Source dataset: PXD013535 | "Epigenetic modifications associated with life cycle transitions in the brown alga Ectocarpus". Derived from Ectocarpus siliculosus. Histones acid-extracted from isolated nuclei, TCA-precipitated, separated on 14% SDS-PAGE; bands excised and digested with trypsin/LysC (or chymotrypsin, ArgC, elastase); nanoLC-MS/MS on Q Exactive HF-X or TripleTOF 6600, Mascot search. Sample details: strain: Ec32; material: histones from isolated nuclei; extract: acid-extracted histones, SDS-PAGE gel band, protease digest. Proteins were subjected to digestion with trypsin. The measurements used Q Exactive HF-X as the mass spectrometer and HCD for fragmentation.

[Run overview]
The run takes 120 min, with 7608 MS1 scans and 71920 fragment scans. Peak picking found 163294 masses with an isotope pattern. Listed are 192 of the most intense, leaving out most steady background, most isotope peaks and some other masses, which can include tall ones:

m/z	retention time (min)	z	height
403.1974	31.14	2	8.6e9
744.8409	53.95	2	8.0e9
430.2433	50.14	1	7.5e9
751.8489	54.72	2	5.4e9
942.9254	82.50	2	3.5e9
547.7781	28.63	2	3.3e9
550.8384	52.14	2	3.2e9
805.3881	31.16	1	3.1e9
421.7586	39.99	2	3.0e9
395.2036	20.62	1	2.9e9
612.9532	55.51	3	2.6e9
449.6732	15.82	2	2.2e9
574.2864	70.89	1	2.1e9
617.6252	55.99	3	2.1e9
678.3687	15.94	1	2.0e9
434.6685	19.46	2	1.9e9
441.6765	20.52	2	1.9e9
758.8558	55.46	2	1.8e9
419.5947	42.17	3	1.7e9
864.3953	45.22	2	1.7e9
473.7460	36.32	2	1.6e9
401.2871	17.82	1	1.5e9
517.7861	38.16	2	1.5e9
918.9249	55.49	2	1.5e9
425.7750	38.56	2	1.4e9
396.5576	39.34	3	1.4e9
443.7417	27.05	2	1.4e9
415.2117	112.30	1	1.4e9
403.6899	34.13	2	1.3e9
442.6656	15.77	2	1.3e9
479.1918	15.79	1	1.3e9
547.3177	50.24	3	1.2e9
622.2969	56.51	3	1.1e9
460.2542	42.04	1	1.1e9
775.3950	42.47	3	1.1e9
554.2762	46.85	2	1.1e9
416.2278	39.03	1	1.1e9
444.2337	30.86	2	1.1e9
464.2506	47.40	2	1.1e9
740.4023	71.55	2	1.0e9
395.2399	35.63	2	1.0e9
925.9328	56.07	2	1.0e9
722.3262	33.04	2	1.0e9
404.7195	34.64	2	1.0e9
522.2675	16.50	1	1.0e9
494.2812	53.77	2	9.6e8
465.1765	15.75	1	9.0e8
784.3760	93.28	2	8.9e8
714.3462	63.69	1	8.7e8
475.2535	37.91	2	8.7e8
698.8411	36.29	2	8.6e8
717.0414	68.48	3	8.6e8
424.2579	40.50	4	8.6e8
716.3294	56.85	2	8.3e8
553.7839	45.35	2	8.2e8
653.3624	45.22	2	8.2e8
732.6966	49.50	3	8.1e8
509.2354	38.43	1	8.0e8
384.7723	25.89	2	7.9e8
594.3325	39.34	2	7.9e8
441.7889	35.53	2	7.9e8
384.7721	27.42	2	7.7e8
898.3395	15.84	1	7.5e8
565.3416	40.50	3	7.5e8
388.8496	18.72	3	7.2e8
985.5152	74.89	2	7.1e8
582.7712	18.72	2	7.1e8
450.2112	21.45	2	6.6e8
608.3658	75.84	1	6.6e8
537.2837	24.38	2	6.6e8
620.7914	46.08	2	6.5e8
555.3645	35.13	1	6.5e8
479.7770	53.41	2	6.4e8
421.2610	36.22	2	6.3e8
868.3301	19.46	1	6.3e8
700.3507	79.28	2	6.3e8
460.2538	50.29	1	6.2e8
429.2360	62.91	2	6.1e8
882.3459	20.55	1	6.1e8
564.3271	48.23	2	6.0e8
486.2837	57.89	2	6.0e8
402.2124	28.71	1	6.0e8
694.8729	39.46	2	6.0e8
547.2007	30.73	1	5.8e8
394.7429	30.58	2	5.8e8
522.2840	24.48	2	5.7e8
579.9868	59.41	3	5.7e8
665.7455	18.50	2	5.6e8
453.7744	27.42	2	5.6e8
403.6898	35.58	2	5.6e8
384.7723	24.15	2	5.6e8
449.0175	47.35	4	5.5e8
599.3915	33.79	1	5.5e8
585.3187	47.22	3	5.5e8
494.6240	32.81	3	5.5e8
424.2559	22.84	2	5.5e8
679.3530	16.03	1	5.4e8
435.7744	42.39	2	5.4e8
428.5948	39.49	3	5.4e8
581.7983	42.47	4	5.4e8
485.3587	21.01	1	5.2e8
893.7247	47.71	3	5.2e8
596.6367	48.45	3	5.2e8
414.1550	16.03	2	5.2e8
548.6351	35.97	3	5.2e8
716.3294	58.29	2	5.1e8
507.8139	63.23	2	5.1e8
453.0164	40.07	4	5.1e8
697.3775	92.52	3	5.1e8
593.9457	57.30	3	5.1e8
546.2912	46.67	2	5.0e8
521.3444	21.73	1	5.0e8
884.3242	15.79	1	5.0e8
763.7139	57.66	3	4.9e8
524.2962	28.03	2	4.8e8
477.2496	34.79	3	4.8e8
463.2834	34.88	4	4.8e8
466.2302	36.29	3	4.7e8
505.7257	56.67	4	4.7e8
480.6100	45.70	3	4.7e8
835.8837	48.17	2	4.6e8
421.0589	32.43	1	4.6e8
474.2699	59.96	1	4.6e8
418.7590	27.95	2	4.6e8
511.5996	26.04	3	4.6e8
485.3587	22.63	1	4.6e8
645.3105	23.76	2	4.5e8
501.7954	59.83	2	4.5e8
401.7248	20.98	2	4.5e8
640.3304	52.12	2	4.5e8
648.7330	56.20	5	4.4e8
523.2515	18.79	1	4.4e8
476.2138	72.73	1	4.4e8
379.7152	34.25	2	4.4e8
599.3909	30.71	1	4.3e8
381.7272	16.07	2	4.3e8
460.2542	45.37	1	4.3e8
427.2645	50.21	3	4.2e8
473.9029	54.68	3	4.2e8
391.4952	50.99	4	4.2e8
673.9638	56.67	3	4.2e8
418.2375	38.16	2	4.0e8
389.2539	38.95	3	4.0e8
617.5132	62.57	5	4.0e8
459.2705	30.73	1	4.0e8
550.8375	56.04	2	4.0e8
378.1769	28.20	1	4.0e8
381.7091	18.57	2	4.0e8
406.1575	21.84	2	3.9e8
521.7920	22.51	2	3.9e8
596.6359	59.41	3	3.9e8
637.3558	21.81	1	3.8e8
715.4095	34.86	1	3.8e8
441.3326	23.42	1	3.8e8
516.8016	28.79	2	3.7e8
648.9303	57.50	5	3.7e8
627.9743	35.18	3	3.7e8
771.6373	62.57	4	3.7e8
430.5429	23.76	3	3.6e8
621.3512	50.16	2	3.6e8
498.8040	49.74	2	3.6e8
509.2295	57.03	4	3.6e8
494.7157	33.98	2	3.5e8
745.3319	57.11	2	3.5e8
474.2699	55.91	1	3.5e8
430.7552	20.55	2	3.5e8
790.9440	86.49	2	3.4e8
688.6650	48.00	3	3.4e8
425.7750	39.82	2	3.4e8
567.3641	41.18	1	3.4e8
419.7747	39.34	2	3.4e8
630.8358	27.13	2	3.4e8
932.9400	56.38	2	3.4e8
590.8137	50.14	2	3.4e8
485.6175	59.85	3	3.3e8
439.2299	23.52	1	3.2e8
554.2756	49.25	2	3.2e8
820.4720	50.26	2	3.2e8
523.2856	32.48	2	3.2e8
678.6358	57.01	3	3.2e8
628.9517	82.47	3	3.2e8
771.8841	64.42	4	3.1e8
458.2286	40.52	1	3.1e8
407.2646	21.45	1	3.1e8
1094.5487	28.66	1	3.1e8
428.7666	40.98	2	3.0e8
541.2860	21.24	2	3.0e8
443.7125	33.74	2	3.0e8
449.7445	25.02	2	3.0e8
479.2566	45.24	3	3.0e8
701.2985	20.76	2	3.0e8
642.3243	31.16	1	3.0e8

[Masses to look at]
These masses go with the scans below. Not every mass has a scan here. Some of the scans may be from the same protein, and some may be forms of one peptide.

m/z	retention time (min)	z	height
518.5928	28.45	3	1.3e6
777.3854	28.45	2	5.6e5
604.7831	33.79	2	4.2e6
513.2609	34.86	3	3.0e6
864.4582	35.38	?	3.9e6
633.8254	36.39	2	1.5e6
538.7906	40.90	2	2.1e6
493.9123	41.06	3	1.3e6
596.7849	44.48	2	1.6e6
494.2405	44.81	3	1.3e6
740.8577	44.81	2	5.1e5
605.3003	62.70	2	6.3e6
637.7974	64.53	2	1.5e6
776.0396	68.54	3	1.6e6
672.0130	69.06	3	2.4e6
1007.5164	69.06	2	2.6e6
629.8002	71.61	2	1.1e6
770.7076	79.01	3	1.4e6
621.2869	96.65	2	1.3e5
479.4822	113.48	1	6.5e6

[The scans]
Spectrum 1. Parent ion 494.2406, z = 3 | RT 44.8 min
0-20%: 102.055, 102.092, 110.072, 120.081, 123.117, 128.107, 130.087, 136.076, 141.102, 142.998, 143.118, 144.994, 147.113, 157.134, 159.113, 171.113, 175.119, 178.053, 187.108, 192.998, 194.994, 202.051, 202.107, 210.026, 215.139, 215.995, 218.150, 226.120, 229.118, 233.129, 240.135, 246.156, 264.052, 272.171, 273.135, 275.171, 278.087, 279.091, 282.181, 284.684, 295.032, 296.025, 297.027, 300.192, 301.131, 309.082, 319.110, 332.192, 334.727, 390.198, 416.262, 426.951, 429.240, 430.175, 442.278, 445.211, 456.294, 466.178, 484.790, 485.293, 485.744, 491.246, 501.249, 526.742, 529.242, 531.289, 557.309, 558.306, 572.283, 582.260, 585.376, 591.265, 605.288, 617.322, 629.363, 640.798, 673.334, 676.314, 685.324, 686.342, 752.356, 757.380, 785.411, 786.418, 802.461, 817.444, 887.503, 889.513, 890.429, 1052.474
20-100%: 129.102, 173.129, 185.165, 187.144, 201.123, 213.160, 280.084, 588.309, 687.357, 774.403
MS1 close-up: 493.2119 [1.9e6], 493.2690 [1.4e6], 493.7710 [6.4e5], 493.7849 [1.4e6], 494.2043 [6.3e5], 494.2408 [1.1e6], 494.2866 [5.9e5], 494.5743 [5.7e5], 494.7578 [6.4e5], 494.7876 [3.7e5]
First choice: SIVEYHFNTN(+0.98)GAK, 0.99
Protein: Initiation factor eIF3 g subunit (EIF3g, D8LTT6)
What each peak is: {"imm(E)": 102.055, "imm(H)": 110.072, "imm(F)": 120.081, "y1-H2O": 129.102, "y1-NH3": 130.087, "imm(Y)": 136.076, "y1": 147.113, "a2": 173.129, "b2": 201.123, "y2": 218.150, "y3": 275.171, "b3-H2O": 282.181, "b3": 300.192, "y4": 390.198, "int(EYH)": 430.175, "y8 2+": 445.211, "y5": 491.246, "y9 2+": 526.742, "int(VEYH)": 529.242, "y10-H2O 2+": 582.260, "y10 2+": 591.265, "y6": 605.288, "y11 2+": 640.798, "y7": 752.356, "y9": 1052.474}

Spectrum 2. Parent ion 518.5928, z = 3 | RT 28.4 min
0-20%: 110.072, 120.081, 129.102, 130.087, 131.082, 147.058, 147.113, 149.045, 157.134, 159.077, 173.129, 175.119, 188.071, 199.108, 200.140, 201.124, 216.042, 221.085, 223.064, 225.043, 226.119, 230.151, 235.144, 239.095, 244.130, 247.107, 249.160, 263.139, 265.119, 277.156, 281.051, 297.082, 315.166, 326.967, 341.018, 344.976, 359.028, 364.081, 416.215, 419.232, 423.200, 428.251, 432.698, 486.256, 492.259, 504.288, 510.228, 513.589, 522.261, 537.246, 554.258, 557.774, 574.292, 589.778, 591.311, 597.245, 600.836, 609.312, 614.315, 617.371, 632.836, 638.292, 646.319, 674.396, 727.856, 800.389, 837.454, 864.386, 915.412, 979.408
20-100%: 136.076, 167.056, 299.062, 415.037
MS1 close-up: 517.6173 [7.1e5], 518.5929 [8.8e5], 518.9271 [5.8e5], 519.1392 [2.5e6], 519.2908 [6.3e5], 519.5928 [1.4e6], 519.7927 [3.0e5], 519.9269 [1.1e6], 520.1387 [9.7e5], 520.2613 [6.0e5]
First choice: VYLAKDPETM(+15.99)QSR, 0.99
Protein: Initiation factor eIF3 g subunit (EIF3g, D8LTT6)
What each peak is: {"imm(Y)": 136.076, "y1": 175.119, "a2": 235.144, "b2": 263.139, "y7 2+": 432.698, "y9-CH4SO 2+": 522.261, "y4": 537.246, "y9 2+": 554.258, "y10-CH4SO 2+": 557.774, "y5-CH4SO": 574.292, "y10 2+": 589.778, "y11-CH4SO 2+": 614.315, "y5": 638.292, "y11 2+": 646.319, "y12 2+": 727.856, "y7-CH4SO": 800.389, "y7": 864.386, "y8-CH4SO": 915.412, "y8": 979.408}
Probable second peptide in the scan: SLYGLGGSKR [z=2] - b2 201.124, y5 504.288, b6 591.311, y6 617.371, y7 674.396, y8 837.454

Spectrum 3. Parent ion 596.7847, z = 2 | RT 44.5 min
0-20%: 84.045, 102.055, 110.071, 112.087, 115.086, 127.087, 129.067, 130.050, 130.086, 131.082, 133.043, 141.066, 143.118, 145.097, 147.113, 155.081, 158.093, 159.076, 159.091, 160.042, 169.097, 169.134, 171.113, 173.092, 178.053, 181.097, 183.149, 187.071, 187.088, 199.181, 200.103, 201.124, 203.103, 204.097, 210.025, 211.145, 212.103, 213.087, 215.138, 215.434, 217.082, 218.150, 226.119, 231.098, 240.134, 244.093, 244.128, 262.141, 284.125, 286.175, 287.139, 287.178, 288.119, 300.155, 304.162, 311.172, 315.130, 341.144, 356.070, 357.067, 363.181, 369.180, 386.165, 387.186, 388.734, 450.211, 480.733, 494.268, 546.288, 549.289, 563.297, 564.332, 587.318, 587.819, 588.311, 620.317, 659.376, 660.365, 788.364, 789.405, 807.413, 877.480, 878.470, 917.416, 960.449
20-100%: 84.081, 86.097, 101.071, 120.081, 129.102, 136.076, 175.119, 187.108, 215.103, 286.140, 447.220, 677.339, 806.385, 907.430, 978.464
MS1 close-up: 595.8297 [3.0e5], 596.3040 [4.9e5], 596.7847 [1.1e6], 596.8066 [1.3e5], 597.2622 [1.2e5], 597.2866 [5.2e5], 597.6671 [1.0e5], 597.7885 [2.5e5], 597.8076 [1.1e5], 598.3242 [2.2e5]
First choice: DVATEGGLSGMR, 0.99
Protein: Initiation factor eIF3 g subunit (EIF3g, D8LTT6)
What each peak is: {"imm(E-H2O)": 84.045, "imm(L/I)": 86.097, "imm(E)": 102.055, "imm(R-NH3)": 112.087, "int(VA-CO)": 143.118, "int(AT-CO)": 145.097, "int(AT-H2O)": 155.081, "y1-NH3": 158.093, "int(VA)": 171.113, "int(AT)": 173.092, "y1": 175.119, "a2": 187.108, "int(LS)": 201.124, "int(TE-CO)": 203.103, "int(TE-H2O)": 213.087, "b2": 215.103, "int(TE)": 231.098, "int(EGG)": 244.093, "b3": 286.140, "int(TEG)": 288.119, "y3": 363.181, "b4-H2O": 369.180, "b4": 387.186, "y4": 450.211, "y10-H2O 2+": 480.733, "y5": 563.297, "y6": 620.317, "y7": 677.339, "y8": 806.385, "y9": 907.430, "y10-H2O": 960.449, "y10": 978.464}
Probable second peptide in the scan: ADQAFLVGQDK [z=2] - y1 147.113, b2 187.071, y2 262.141, b3 315.130, b4 386.165, y4 447.220, y5 546.288, y6 659.376, y8 877.480

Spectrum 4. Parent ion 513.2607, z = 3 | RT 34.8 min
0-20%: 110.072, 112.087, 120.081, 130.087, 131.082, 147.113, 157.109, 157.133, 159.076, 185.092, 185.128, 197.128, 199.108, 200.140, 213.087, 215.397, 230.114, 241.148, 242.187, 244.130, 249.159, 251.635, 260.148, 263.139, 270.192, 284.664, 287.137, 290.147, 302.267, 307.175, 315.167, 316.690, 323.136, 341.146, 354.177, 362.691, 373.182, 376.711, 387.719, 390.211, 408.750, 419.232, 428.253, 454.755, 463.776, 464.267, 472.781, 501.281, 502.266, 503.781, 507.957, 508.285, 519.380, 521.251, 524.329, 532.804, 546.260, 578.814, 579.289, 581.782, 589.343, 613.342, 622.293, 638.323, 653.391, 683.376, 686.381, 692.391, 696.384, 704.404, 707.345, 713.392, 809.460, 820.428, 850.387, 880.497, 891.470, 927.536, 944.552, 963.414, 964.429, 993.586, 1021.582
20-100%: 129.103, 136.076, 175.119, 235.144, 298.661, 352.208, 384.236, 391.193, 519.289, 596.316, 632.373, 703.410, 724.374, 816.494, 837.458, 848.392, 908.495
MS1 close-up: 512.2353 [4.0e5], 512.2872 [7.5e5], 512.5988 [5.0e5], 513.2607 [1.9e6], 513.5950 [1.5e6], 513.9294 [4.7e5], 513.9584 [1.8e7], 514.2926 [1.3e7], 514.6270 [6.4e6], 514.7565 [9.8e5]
Compared with scan 2, the neutral mass is about 16.00 Da lighter. Shared peaks include scan 2's b2 and y1. Shifted by that mass, divided by the ion's charge: that scan's y4 to 521.251, y5 to 622.293, y7 to 848.392, y8 to 963.414, y9 2+ to 546.260.
First choice: VYLAKDPETMQSR, 0.90
Protein: Initiation factor eIF3 g subunit (EIF3g, D8LTT6)
What each peak is: {"imm(R-NH3)": 112.087, "imm(Y)": 136.076, "y1-H2O": 157.109, "y1": 175.119, "a2": 235.144, "b2": 263.139, "y3-NH3": 373.182, "y3": 390.211, "y4": 521.251, "y9 2+": 546.260, "y10 2+": 581.782, "y5": 622.293, "y11 2+": 638.323, "y7": 848.392, "y8": 963.414}
Probable second peptide in the scan: RLNPDQLAIKTDR [z=3] - b2 270.192, y2 290.147, b3 384.236, y3 391.193, y4 519.289, b5 596.316, y5 632.373, y6 703.410, b6 724.374, y7 816.494, b7 837.458, b8 908.495, y8 944.552, b9 1021.582

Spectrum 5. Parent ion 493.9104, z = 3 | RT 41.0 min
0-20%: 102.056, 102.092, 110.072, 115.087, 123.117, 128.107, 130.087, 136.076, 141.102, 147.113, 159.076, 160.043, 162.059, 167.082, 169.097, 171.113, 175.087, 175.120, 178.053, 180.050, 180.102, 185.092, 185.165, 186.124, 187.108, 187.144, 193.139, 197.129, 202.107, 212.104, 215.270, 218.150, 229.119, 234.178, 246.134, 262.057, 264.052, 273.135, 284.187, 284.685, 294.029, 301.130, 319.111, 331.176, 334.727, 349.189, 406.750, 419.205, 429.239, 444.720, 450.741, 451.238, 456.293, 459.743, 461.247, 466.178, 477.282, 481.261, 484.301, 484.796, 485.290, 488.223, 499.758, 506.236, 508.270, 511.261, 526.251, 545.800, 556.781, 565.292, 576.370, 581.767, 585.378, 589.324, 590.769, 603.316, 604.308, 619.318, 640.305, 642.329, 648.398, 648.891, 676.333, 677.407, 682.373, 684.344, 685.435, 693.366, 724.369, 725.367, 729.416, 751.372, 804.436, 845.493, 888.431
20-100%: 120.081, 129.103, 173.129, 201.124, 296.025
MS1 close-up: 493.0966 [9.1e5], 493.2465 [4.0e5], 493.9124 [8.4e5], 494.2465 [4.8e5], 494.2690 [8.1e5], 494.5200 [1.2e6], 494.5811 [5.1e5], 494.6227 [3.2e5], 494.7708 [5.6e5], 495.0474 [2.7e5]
Relative to scan 1, the neutral mass is about 0.99 Da lighter. The peaks in common include that scan's b2, y1 and y2. Moved by the same mass, divided by the ion's charge: scan 1's y6 to 604.308, y7 to 751.372, y8 2+ to 444.720, y9 2+ to 526.251, y10 2+ to 590.769.
First choice: SIVEYHFNTNGAK, 0.99
Protein: Initiation factor eIF3 g subunit (EIF3g, D8LTT6)
What each peak is: {"imm(E)": 102.056, "imm(H)": 110.072, "imm(F)": 120.081, "y1-H2O": 129.103, "y1-NH3": 130.087, "imm(Y)": 136.076, "y1": 147.113, "a2": 173.129, "b2": 201.124, "y2": 218.150, "b4": 429.239, "y8 2+": 444.720, "y9 2+": 526.251, "y10-H2O 2+": 581.767, "y10 2+": 590.769, "y6": 604.308, "y11 2+": 640.305, "y7": 751.372, "y8": 888.431}

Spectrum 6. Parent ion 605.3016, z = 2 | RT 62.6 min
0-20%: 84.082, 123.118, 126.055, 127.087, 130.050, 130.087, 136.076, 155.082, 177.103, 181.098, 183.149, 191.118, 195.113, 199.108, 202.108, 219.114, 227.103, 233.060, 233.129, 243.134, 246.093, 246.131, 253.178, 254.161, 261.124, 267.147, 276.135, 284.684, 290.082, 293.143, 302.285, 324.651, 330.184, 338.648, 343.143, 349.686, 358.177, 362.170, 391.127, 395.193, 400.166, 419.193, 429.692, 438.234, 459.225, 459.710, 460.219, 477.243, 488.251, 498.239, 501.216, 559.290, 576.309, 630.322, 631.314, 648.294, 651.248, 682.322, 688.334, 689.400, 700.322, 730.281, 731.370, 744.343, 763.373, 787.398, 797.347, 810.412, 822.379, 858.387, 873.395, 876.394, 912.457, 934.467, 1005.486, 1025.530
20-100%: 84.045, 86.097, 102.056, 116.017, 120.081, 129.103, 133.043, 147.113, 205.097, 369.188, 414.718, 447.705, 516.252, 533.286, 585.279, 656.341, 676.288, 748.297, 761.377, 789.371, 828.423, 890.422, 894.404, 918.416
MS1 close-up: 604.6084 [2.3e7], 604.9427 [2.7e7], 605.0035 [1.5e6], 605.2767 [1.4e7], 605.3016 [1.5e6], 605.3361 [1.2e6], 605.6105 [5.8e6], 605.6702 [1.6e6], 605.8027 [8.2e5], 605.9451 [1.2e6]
First choice: GFAFVSYYQK, 0.90
Protein: Initiation factor eIF3 g subunit (EIF3g, D8LTT6)
What each peak is: {"imm(Q-NH3)": 84.045, "imm(K-NH3)": 84.082, "imm(F)": 120.081, "y1-H2O": 129.103, "y1-NH3": 130.087, "imm(Y)": 136.076, "y1": 147.113, "a2": 177.103, "b2": 205.097, "b3": 276.135, "y3": 438.234, "y7-NH3 2+": 459.225, "y5": 688.334, "y6": 787.398, "y7": 934.467}

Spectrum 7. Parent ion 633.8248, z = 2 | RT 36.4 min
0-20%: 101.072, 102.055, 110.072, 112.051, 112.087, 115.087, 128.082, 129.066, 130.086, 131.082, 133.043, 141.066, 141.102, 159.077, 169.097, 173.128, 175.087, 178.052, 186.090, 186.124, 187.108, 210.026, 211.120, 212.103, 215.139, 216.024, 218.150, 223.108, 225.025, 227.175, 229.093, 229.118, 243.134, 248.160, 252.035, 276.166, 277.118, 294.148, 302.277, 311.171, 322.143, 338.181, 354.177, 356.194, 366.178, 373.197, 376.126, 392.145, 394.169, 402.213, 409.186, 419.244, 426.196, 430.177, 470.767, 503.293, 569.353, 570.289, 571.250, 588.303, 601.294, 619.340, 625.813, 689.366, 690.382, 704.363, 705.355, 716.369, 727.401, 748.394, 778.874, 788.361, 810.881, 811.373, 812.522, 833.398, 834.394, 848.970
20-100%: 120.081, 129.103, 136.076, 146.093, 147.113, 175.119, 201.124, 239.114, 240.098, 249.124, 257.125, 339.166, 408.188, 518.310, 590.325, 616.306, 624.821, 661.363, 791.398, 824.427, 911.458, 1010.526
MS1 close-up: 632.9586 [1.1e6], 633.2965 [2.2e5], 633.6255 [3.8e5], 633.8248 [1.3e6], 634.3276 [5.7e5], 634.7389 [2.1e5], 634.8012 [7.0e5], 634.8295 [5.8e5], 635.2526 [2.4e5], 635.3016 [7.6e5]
First choice: QQVSYASNLTR, 0.99
Protein: Initiation factor eIF3 g subunit (EIF3g, D8LTT6)
What each peak is: {"a1": 101.072, "imm(R-NH3)": 112.087, "int(AS-CO)": 131.082, "imm(Y)": 136.076, "int(AS-H2O)": 141.066, "int(AS)": 159.077, "int(VS-H2O)": 169.097, "y1": 175.119, "int(VS)": 187.108, "int(LT)": 215.139, "b2-H2O": 239.114, "b2-NH3": 240.098, "b2": 257.125, "y2": 276.166, "int(SYA)": 322.143, "b3-H2O": 338.181, "b3-NH3": 339.166, "b3": 356.194, "b4-NH3": 426.196, "y4": 503.293, "y5": 590.325, "precursor-H2O 2+": 624.821, "y6": 661.363, "y7": 824.427, "y8": 911.458, "y9": 1010.526}

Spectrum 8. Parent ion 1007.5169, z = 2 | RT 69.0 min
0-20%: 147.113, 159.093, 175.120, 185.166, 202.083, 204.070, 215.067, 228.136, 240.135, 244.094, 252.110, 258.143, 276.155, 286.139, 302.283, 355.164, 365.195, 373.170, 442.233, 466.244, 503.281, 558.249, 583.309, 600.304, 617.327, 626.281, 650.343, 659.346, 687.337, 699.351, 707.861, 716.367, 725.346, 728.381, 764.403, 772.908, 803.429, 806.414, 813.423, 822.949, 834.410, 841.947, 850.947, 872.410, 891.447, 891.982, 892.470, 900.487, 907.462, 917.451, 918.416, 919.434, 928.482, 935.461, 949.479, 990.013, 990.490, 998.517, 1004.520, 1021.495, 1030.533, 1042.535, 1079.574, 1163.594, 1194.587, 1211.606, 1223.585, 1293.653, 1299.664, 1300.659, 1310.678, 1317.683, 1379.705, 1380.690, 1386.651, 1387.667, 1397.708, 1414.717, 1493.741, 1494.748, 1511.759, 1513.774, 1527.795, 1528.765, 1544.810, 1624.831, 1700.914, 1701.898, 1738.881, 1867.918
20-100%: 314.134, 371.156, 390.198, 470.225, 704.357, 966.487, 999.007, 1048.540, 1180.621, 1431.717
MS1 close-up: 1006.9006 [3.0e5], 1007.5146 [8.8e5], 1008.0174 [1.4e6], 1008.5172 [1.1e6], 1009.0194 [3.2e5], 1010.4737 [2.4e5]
First choice: (+42.01)-GDVGVINHTIYVSNLNEK, 0.99
Protein: RNA binding / nucleic acid binding (Esi_0180_0039, D7FNU9)
What each peak is: {"y1": 147.113, "int(SN)": 202.083, "b2": 215.067, "int(IN)": 228.136, "int(NE)": 244.094, "int(NH)": 252.110, "y2-H2O": 258.143, "y2": 276.155, "a3": 286.139, "b3": 314.134, "int(INH)": 365.195, "b4": 371.156, "y3-NH3": 373.170, "y3": 390.198, "a5": 442.233, "int(INHT)": 466.244, "b5": 470.225, "y4": 503.281, "b6": 583.309, "y5-NH3": 600.304, "y5": 617.327, "y11-H2O 2+": 650.343, "y11 2+": 659.346, "y6-NH3": 687.337, "b13 2+": 699.351, "y6": 704.357, "y12-NH3 2+": 707.861, "y12 2+": 716.367, "y13-NH3 2+": 764.403, "y13 2+": 772.908, "y7": 803.429, "a8": 806.414, "b8": 834.410, "y15-H2O 2+": 841.947, "y15 2+": 850.947, "y16-NH3 2+": 891.982, "y16 2+": 900.487, "a9": 907.462, "b9-H2O": 917.451, "b9": 935.461, "y8": 966.487, "precursor-H2O 2+": 998.517, "precursor-NH3 2+": 999.007, "b10-H2O": 1030.533, "b10": 1048.540, "y9": 1079.574, "y10-NH3": 1163.594, "y10": 1180.621, "b11-NH3": 1194.587, "b11": 1211.606, "b12-NH3": 1293.653, "y11-H2O": 1299.664, "y11-NH3": 1300.659, "b12": 1310.678, "y11": 1317.683, "b13-H2O": 1379.705, "b13-NH3": 1380.690, "b13": 1397.708, "y12": 1431.717, "b14-H2O": 1493.741, "b14-H2O isotope": 1494.748, "b14": 1511.759, "y13-NH3": 1527.795, "y13": 1544.810, "b15": 1624.831, "y15": 1700.914, "b16": 1738.881, "b17": 1867.918}

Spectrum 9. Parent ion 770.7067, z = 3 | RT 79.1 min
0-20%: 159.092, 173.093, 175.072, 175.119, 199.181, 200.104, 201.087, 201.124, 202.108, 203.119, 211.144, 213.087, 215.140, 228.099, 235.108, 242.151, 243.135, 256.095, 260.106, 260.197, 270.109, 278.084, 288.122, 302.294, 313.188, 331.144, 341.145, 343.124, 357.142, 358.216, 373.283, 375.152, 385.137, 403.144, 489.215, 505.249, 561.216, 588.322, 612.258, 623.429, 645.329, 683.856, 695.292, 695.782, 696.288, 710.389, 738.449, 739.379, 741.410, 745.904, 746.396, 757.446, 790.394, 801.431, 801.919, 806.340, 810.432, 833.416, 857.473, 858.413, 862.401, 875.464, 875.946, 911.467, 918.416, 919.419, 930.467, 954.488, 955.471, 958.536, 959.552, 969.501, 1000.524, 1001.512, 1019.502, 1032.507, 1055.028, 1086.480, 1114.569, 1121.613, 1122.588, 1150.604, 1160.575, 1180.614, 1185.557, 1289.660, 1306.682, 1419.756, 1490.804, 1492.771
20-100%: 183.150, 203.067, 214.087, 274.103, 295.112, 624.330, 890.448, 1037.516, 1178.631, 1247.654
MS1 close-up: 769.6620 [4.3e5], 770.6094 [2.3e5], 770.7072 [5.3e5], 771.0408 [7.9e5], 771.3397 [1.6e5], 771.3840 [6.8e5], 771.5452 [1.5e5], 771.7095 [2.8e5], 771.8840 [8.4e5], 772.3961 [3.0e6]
First choice: SDAESAMQALQGYGYDHLILK, 0.99
Protein: Initiation factor eIF3 g subunit (EIF3g, D8LTT6)
What each peak is: {"a2": 175.072, "b2": 203.067, "b3-H2O": 256.095, "y2": 260.197, "int(AES-H2O)": 270.109, "b3": 274.103, "int(AES)": 288.122, "int(QAL)": 313.188, "int(AMQ)": 331.144, "y3": 373.283, "a4": 375.152, "b4-H2O": 385.137, "b4": 403.144, "b6": 561.216, "y5": 623.429, "y11-NH3 2+": 645.329, "y12 2+": 710.389, "y6": 738.449, "y13 2+": 745.904, "y14-NH3 2+": 801.431, "y15 2+": 875.464, "y17 2+": 954.488, "y8": 958.536, "y9": 1121.613, "y10": 1178.631, "y11-NH3": 1289.660, "y11": 1306.682, "y12": 1419.756, "y13": 1490.804}

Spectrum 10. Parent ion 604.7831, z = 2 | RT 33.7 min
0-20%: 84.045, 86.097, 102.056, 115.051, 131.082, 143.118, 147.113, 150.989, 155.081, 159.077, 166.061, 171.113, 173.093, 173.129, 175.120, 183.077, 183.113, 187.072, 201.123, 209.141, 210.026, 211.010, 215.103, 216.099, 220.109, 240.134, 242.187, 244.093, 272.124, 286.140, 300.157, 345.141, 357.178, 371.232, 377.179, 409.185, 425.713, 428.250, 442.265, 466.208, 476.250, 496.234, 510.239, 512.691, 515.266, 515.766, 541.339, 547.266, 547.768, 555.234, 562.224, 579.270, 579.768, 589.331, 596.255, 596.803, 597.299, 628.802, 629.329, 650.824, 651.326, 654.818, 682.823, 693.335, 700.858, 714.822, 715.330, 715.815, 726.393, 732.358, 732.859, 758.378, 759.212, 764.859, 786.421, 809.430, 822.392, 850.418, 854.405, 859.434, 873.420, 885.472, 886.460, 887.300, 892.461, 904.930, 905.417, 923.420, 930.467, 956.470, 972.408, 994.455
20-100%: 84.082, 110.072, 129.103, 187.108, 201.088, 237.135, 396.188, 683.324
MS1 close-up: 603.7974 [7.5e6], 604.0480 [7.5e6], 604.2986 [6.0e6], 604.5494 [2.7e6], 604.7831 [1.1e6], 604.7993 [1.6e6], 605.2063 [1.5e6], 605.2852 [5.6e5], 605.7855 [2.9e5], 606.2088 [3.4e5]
Against scan 3, this peptide measures about 16.00 Da heavier. Shared peaks include that scan's b2, b3 and y1. Shifted by that mass: that scan's y4 to 466.208, y7 to 693.335, y8 to 822.392, y9 to 923.420, y10 to 994.455.
First choice: DVATEGGLSGM(+15.99)R, 0.90
Protein: Initiation factor eIF3 g subunit (EIF3g, D8LTT6)
What each peak is: {"imm(E-H2O)": 84.045, "imm(L/I)": 86.097, "imm(E)": 102.056, "y1": 175.120, "a2": 187.108, "b2": 215.103, "b3": 286.140, "y4": 466.208, "y11 2+": 547.266, "y11 2+ isotope": 547.768, "b6-H2O": 555.234, "y7": 693.335, "y8-CH4SO": 758.378, "y8": 822.392, "y9-H2O": 905.417, "y9": 923.420, "y10-CH4SO": 930.467, "y10": 994.455}

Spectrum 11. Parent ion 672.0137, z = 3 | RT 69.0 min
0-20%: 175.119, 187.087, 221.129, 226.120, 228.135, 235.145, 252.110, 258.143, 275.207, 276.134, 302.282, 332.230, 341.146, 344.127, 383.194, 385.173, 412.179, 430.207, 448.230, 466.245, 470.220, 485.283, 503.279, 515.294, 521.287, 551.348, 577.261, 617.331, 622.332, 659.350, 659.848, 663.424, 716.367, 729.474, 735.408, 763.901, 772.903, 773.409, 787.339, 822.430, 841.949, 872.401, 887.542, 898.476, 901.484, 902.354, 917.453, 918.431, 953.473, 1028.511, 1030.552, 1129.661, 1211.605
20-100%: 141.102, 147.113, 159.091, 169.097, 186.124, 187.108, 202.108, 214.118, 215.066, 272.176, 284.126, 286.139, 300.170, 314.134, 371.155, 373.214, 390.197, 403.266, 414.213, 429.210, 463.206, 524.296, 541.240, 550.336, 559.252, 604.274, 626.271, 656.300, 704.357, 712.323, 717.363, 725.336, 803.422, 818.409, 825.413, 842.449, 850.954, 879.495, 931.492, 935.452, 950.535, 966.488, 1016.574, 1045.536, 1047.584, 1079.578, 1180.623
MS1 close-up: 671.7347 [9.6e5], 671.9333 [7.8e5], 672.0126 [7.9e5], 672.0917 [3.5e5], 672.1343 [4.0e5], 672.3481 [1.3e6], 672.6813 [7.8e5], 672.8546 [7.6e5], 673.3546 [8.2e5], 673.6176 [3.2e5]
Same neutral mass as scan 8, at another charge and at about the same time. The peaks in common include scan 8's y7, y8, y9, y10, y11 2+, y12 2+, y13 2+ and y15 2+.
First choice: (+42.01)-GDVGVINHTIYVSNLNEK, 0.99
Protein: RNA binding / nucleic acid binding (Esi_0180_0039, D7FNU9)
What each peak is: {"y1": 147.113, "y3-NH3 2+": 187.087, "b2": 215.066, "y2-H2O": 258.143, "a3": 286.139, "b3": 314.134, "b4": 371.155, "y3": 390.197, "int(SNLN)": 429.210, "b5": 470.220, "y4": 503.279, "y5": 617.331, "y11 2+": 659.350, "y11 2+ isotope": 659.848, "y6": 704.357, "y12 2+": 716.367, "y13-H2O 2+": 763.901, "y13 2+": 772.903, "y13 2+ isotope": 773.409, "y7": 803.422, "y14 2+": 822.430, "y15-H2O 2+": 841.949, "y15-NH3 2+": 842.449, "y15 2+": 850.954, "b9-H2O": 917.453, "b9-NH3": 918.431, "b9": 935.452, "y8": 966.488, "b10-H2O": 1030.552, "y9": 1079.578, "y10": 1180.623, "b11": 1211.605}

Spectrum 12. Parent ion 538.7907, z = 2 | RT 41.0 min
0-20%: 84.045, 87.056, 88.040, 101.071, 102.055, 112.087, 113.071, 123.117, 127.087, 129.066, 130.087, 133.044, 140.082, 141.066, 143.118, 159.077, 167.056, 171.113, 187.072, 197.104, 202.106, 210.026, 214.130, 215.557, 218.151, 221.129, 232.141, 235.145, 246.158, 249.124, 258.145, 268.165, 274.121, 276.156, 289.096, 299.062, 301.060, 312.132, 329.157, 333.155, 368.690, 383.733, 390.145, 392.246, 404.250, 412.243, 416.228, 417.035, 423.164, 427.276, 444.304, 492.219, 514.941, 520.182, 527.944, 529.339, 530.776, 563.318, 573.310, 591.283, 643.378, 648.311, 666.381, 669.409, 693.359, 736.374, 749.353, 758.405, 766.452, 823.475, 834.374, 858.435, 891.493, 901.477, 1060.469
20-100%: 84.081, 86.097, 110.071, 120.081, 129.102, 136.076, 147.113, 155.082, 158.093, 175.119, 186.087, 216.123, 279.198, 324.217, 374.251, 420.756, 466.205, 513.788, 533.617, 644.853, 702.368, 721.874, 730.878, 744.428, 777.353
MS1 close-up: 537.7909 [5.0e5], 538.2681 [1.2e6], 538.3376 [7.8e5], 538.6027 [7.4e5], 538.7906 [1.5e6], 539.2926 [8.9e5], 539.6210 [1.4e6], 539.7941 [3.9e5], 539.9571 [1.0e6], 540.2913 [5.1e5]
First choice: NAFTNPALTK, 0.99
Protein: Carbonyl reductase (Esi_0489_0017, D7G2V0)
What each peak is: {"imm(K-NH3)": 84.081, "imm(L/I)": 86.097, "a1": 87.056, "imm(F)": 120.081, "y1-H2O": 129.102, "y1-NH3": 130.087, "y1": 147.113, "a2": 158.093, "b2": 186.087, "b3": 333.155, "y5": 529.339, "y6": 643.378, "y7": 744.428, "y8": 891.493}

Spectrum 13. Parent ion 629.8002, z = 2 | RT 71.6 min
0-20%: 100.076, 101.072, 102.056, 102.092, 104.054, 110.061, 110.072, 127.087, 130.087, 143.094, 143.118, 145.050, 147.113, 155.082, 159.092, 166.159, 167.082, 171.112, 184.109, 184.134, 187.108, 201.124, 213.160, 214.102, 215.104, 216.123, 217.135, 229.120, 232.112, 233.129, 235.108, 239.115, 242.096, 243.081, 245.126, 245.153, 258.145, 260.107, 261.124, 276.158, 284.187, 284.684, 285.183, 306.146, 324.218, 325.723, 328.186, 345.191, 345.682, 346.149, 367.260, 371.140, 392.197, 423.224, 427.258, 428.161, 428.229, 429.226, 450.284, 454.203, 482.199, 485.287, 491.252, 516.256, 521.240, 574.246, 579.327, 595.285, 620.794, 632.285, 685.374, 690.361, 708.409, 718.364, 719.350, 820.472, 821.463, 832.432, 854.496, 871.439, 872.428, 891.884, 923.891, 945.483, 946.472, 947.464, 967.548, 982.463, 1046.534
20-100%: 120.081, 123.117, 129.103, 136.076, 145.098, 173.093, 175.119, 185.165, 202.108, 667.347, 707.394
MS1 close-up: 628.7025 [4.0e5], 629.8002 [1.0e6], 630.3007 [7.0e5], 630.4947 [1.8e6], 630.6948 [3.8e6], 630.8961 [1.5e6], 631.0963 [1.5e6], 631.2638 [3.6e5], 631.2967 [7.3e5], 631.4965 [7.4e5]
First choice: QMQGFPFFEK, 0.99
Protein: RNA binding / nucleic acid binding (Esi_0180_0039, D7FNU9)
What each peak is: {"a1": 101.072, "imm(E)": 102.056, "imm(M)": 104.054, "imm(F)": 120.081, "y1-H2O": 129.103, "y1-NH3": 130.087, "y1": 147.113, "a2": 232.112, "b2-H2O": 242.096, "b2-NH3": 243.081, "y2-H2O": 258.145, "b2": 260.107, "y2": 276.158, "b3-NH3": 371.140, "int(FPF)": 392.197, "y3": 423.224, "b4-NH3": 428.161, "y8-H2O 2+": 491.252, "int(PFFE)": 521.240, "b5-H2O": 574.246, "precursor-H2O 2+": 620.794, "y5": 667.347, "y7": 871.439, "y8-NH3": 982.463}

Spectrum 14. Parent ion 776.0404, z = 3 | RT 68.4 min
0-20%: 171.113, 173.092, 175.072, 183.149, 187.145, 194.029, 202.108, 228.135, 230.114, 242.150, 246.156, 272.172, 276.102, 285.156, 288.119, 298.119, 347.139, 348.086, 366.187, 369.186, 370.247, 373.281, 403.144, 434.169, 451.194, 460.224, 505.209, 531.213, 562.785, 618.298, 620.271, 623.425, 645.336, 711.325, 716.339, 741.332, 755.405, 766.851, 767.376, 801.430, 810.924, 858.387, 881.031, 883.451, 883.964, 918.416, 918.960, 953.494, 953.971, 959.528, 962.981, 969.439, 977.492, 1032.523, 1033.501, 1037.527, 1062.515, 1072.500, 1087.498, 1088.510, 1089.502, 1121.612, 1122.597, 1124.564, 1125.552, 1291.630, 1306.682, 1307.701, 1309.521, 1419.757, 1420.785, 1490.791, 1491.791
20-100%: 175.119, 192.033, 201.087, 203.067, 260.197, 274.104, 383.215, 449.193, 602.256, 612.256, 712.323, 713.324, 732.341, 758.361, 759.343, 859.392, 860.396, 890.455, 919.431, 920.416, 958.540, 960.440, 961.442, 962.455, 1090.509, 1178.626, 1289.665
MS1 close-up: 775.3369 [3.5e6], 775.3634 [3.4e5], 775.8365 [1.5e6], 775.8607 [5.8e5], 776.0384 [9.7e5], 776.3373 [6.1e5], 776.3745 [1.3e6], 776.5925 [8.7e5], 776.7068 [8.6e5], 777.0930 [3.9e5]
Compared with scan 9, this peptide measures about 16.00 Da heavier. Shared peaks include scan 9's y3, y5, y8, y9, y10, y11, y12 and y13. Shifted by that mass, divided by the ion's charge: that scan's y15 2+ to 883.451.
First choice: SDAESAM(+15.99)QALQGYGYDHLILK, 0.99
Protein: Initiation factor eIF3 g subunit (EIF3g, D8LTT6)
What each peak is: {"a2": 175.072, "y3 2+": 187.145, "b2": 203.067, "y2": 260.197, "b3": 274.104, "int(AES)": 288.119, "int(AM(+15.99)Q)": 347.139, "y3": 373.281, "b4": 403.144, "int(SAM(+15.99)Q)": 434.169, "int(M(+15.99)QAL)": 460.224, "y5": 623.425, "y11-NH3 2+": 645.336, "y14-NH3 2+": 801.430, "y15 2+": 883.451, "y16 2+": 918.960, "y17-H2O 2+": 953.494, "y17-NH3 2+": 953.971, "y8": 958.540, "y19 2+": 1062.515, "b20 2+": 1090.509, "y9": 1121.612, "y10": 1178.626, "y11-NH3": 1289.665, "y11": 1306.682, "y12": 1419.757, "y13": 1490.791, "y13 isotope": 1491.791}

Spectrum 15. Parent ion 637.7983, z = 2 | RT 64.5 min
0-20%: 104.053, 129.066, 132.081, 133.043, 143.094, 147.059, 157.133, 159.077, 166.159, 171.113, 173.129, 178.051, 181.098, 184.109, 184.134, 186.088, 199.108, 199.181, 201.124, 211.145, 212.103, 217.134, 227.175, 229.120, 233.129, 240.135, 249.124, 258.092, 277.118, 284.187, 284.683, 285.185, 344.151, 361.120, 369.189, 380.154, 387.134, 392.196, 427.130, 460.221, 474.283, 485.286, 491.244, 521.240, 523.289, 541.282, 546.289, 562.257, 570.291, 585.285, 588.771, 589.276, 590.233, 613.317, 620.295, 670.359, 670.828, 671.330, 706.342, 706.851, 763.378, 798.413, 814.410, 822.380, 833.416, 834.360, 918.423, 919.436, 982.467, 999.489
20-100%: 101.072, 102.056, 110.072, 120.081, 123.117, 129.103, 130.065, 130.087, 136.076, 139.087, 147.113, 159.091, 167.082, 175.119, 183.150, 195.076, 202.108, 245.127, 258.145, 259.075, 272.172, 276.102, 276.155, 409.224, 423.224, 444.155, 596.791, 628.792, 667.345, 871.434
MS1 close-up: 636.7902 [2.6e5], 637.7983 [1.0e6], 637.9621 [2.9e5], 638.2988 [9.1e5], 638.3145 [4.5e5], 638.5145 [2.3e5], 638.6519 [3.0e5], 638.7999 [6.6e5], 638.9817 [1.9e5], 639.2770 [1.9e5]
Relative to scan 13, the neutral mass is about 16.00 Da heavier. Recurring here: that scan's y1, y2, y3, y5 and y7. Moved by the same mass: scan 13's b2 to 276.102.
First choice: QM(+15.99)QGFPFFEK, 0.99
Protein: RNA binding / nucleic acid binding (Esi_0180_0039, D7FNU9)
What each peak is: {"a1": 101.072, "imm(E)": 102.056, "imm(M)": 104.053, "imm(F)": 120.081, "y1-H2O": 129.103, "y1-NH3": 130.087, "y1": 147.113, "b2-CH4SO": 212.103, "b2-H2O": 258.092, "y2-H2O": 258.145, "b2-NH3": 259.075, "b2": 276.102, "y2": 276.155, "b3-NH3": 387.134, "int(FPF)": 392.196, "y3": 423.224, "b4-NH3": 444.155, "y8-H2O 2+": 491.244, "int(PFFE)": 521.240, "y4": 570.291, "b5-H2O": 590.233, "precursor-H2O 2+": 628.792, "y5": 667.345, "y6": 814.410, "b7-H2O": 834.360, "y7": 871.434, "y8-NH3": 982.467, "y8": 999.489}

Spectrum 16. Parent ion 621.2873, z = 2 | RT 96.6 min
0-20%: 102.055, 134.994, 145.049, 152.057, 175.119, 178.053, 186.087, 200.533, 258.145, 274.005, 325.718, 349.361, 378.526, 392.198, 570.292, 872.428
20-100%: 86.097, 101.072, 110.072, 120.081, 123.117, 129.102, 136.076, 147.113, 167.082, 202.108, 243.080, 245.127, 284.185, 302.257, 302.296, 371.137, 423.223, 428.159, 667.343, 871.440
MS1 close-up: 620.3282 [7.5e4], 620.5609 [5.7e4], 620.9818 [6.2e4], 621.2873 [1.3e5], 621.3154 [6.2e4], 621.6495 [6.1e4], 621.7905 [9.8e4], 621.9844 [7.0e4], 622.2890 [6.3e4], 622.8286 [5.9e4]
Relative to scan 13, the neutral mass is about 17.03 Da lighter. Recurring here: that scan's y1, y3, y5 and y7. Shifted by that mass: scan 13's b2 to 243.080.
First choice: (-17.03)-QMQGFPFFEK, 0.99
Protein: RNA binding / nucleic acid binding (Esi_0180_0039, D7FNU9)
What each peak is: {"imm(Q)": 101.072, "imm(E)": 102.055, "imm(F)": 120.081, "y1-H2O": 129.102, "y1": 147.113, "int(QG)": 186.087, "b2": 243.080, "int(FP)": 245.127, "y2-H2O": 258.145, "b3": 371.137, "int(FPF)": 392.198, "y3": 423.223, "b4": 428.159, "y4": 570.292, "y5": 667.343, "y7": 871.440}

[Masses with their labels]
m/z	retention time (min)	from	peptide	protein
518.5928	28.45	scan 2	VYLAKDPETM(+15.99)QSR	EIF3g
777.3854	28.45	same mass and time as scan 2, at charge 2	VYLAKDPETM(+15.99)QSR	EIF3g
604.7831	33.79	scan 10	DVATEGGLSGM(+15.99)R	EIF3g
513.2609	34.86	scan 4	VYLAKDPETMQSR	EIF3g
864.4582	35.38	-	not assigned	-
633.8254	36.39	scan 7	QQVSYASNLTR	EIF3g
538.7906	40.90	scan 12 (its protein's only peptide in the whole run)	NAFTNPALTK	Carbonyl reductase (D7G2V0) (rests on one peptide)
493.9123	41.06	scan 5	SIVEYHFNTNGAK	EIF3g
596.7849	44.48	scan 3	DVATEGGLSGMR	EIF3g
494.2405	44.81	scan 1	SIVEYHFNTN(+0.98)GAK	EIF3g
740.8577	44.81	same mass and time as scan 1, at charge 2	SIVEYHFNTN(+0.98)GAK	EIF3g
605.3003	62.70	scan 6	GFAFVSYYQK	EIF3g
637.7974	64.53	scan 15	QM(+15.99)QGFPFFEK	RNA binding / nucleic acid binding (D7FNU9)
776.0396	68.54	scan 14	SDAESAM(+15.99)QALQGYGYDHLILK	EIF3g
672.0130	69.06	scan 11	(+42.01)-GDVGVINHTIYVSNLNEK	RNA binding / nucleic acid binding (D7FNU9)
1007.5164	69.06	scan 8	(+42.01)-GDVGVINHTIYVSNLNEK	RNA binding / nucleic acid binding (D7FNU9)
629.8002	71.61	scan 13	QMQGFPFFEK	RNA binding / nucleic acid binding (D7FNU9)
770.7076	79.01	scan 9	SDAESAMQALQGYGYDHLILK	EIF3g
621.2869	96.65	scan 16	(-17.03)-QMQGFPFFEK	RNA binding / nucleic acid binding (D7FNU9)
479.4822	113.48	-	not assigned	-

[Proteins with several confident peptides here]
- Scans 1, 2, 3, 4, 5, 6, 7, 9, 10 and 14: 6 peptides of Initiation factor eIF3 g subunit (EIF3g, D8LTT6). These scans cover residues 31-43, 177-220, 230-241 and 255-265 of its 265 residues.
- Scans 8, 11, 13, 15 and 16: 2 peptides of RNA binding / nucleic acid binding (Esi_0180_0039, D7FNU9). These scans cover residues 2-19 and 70-79 of its 252 residues.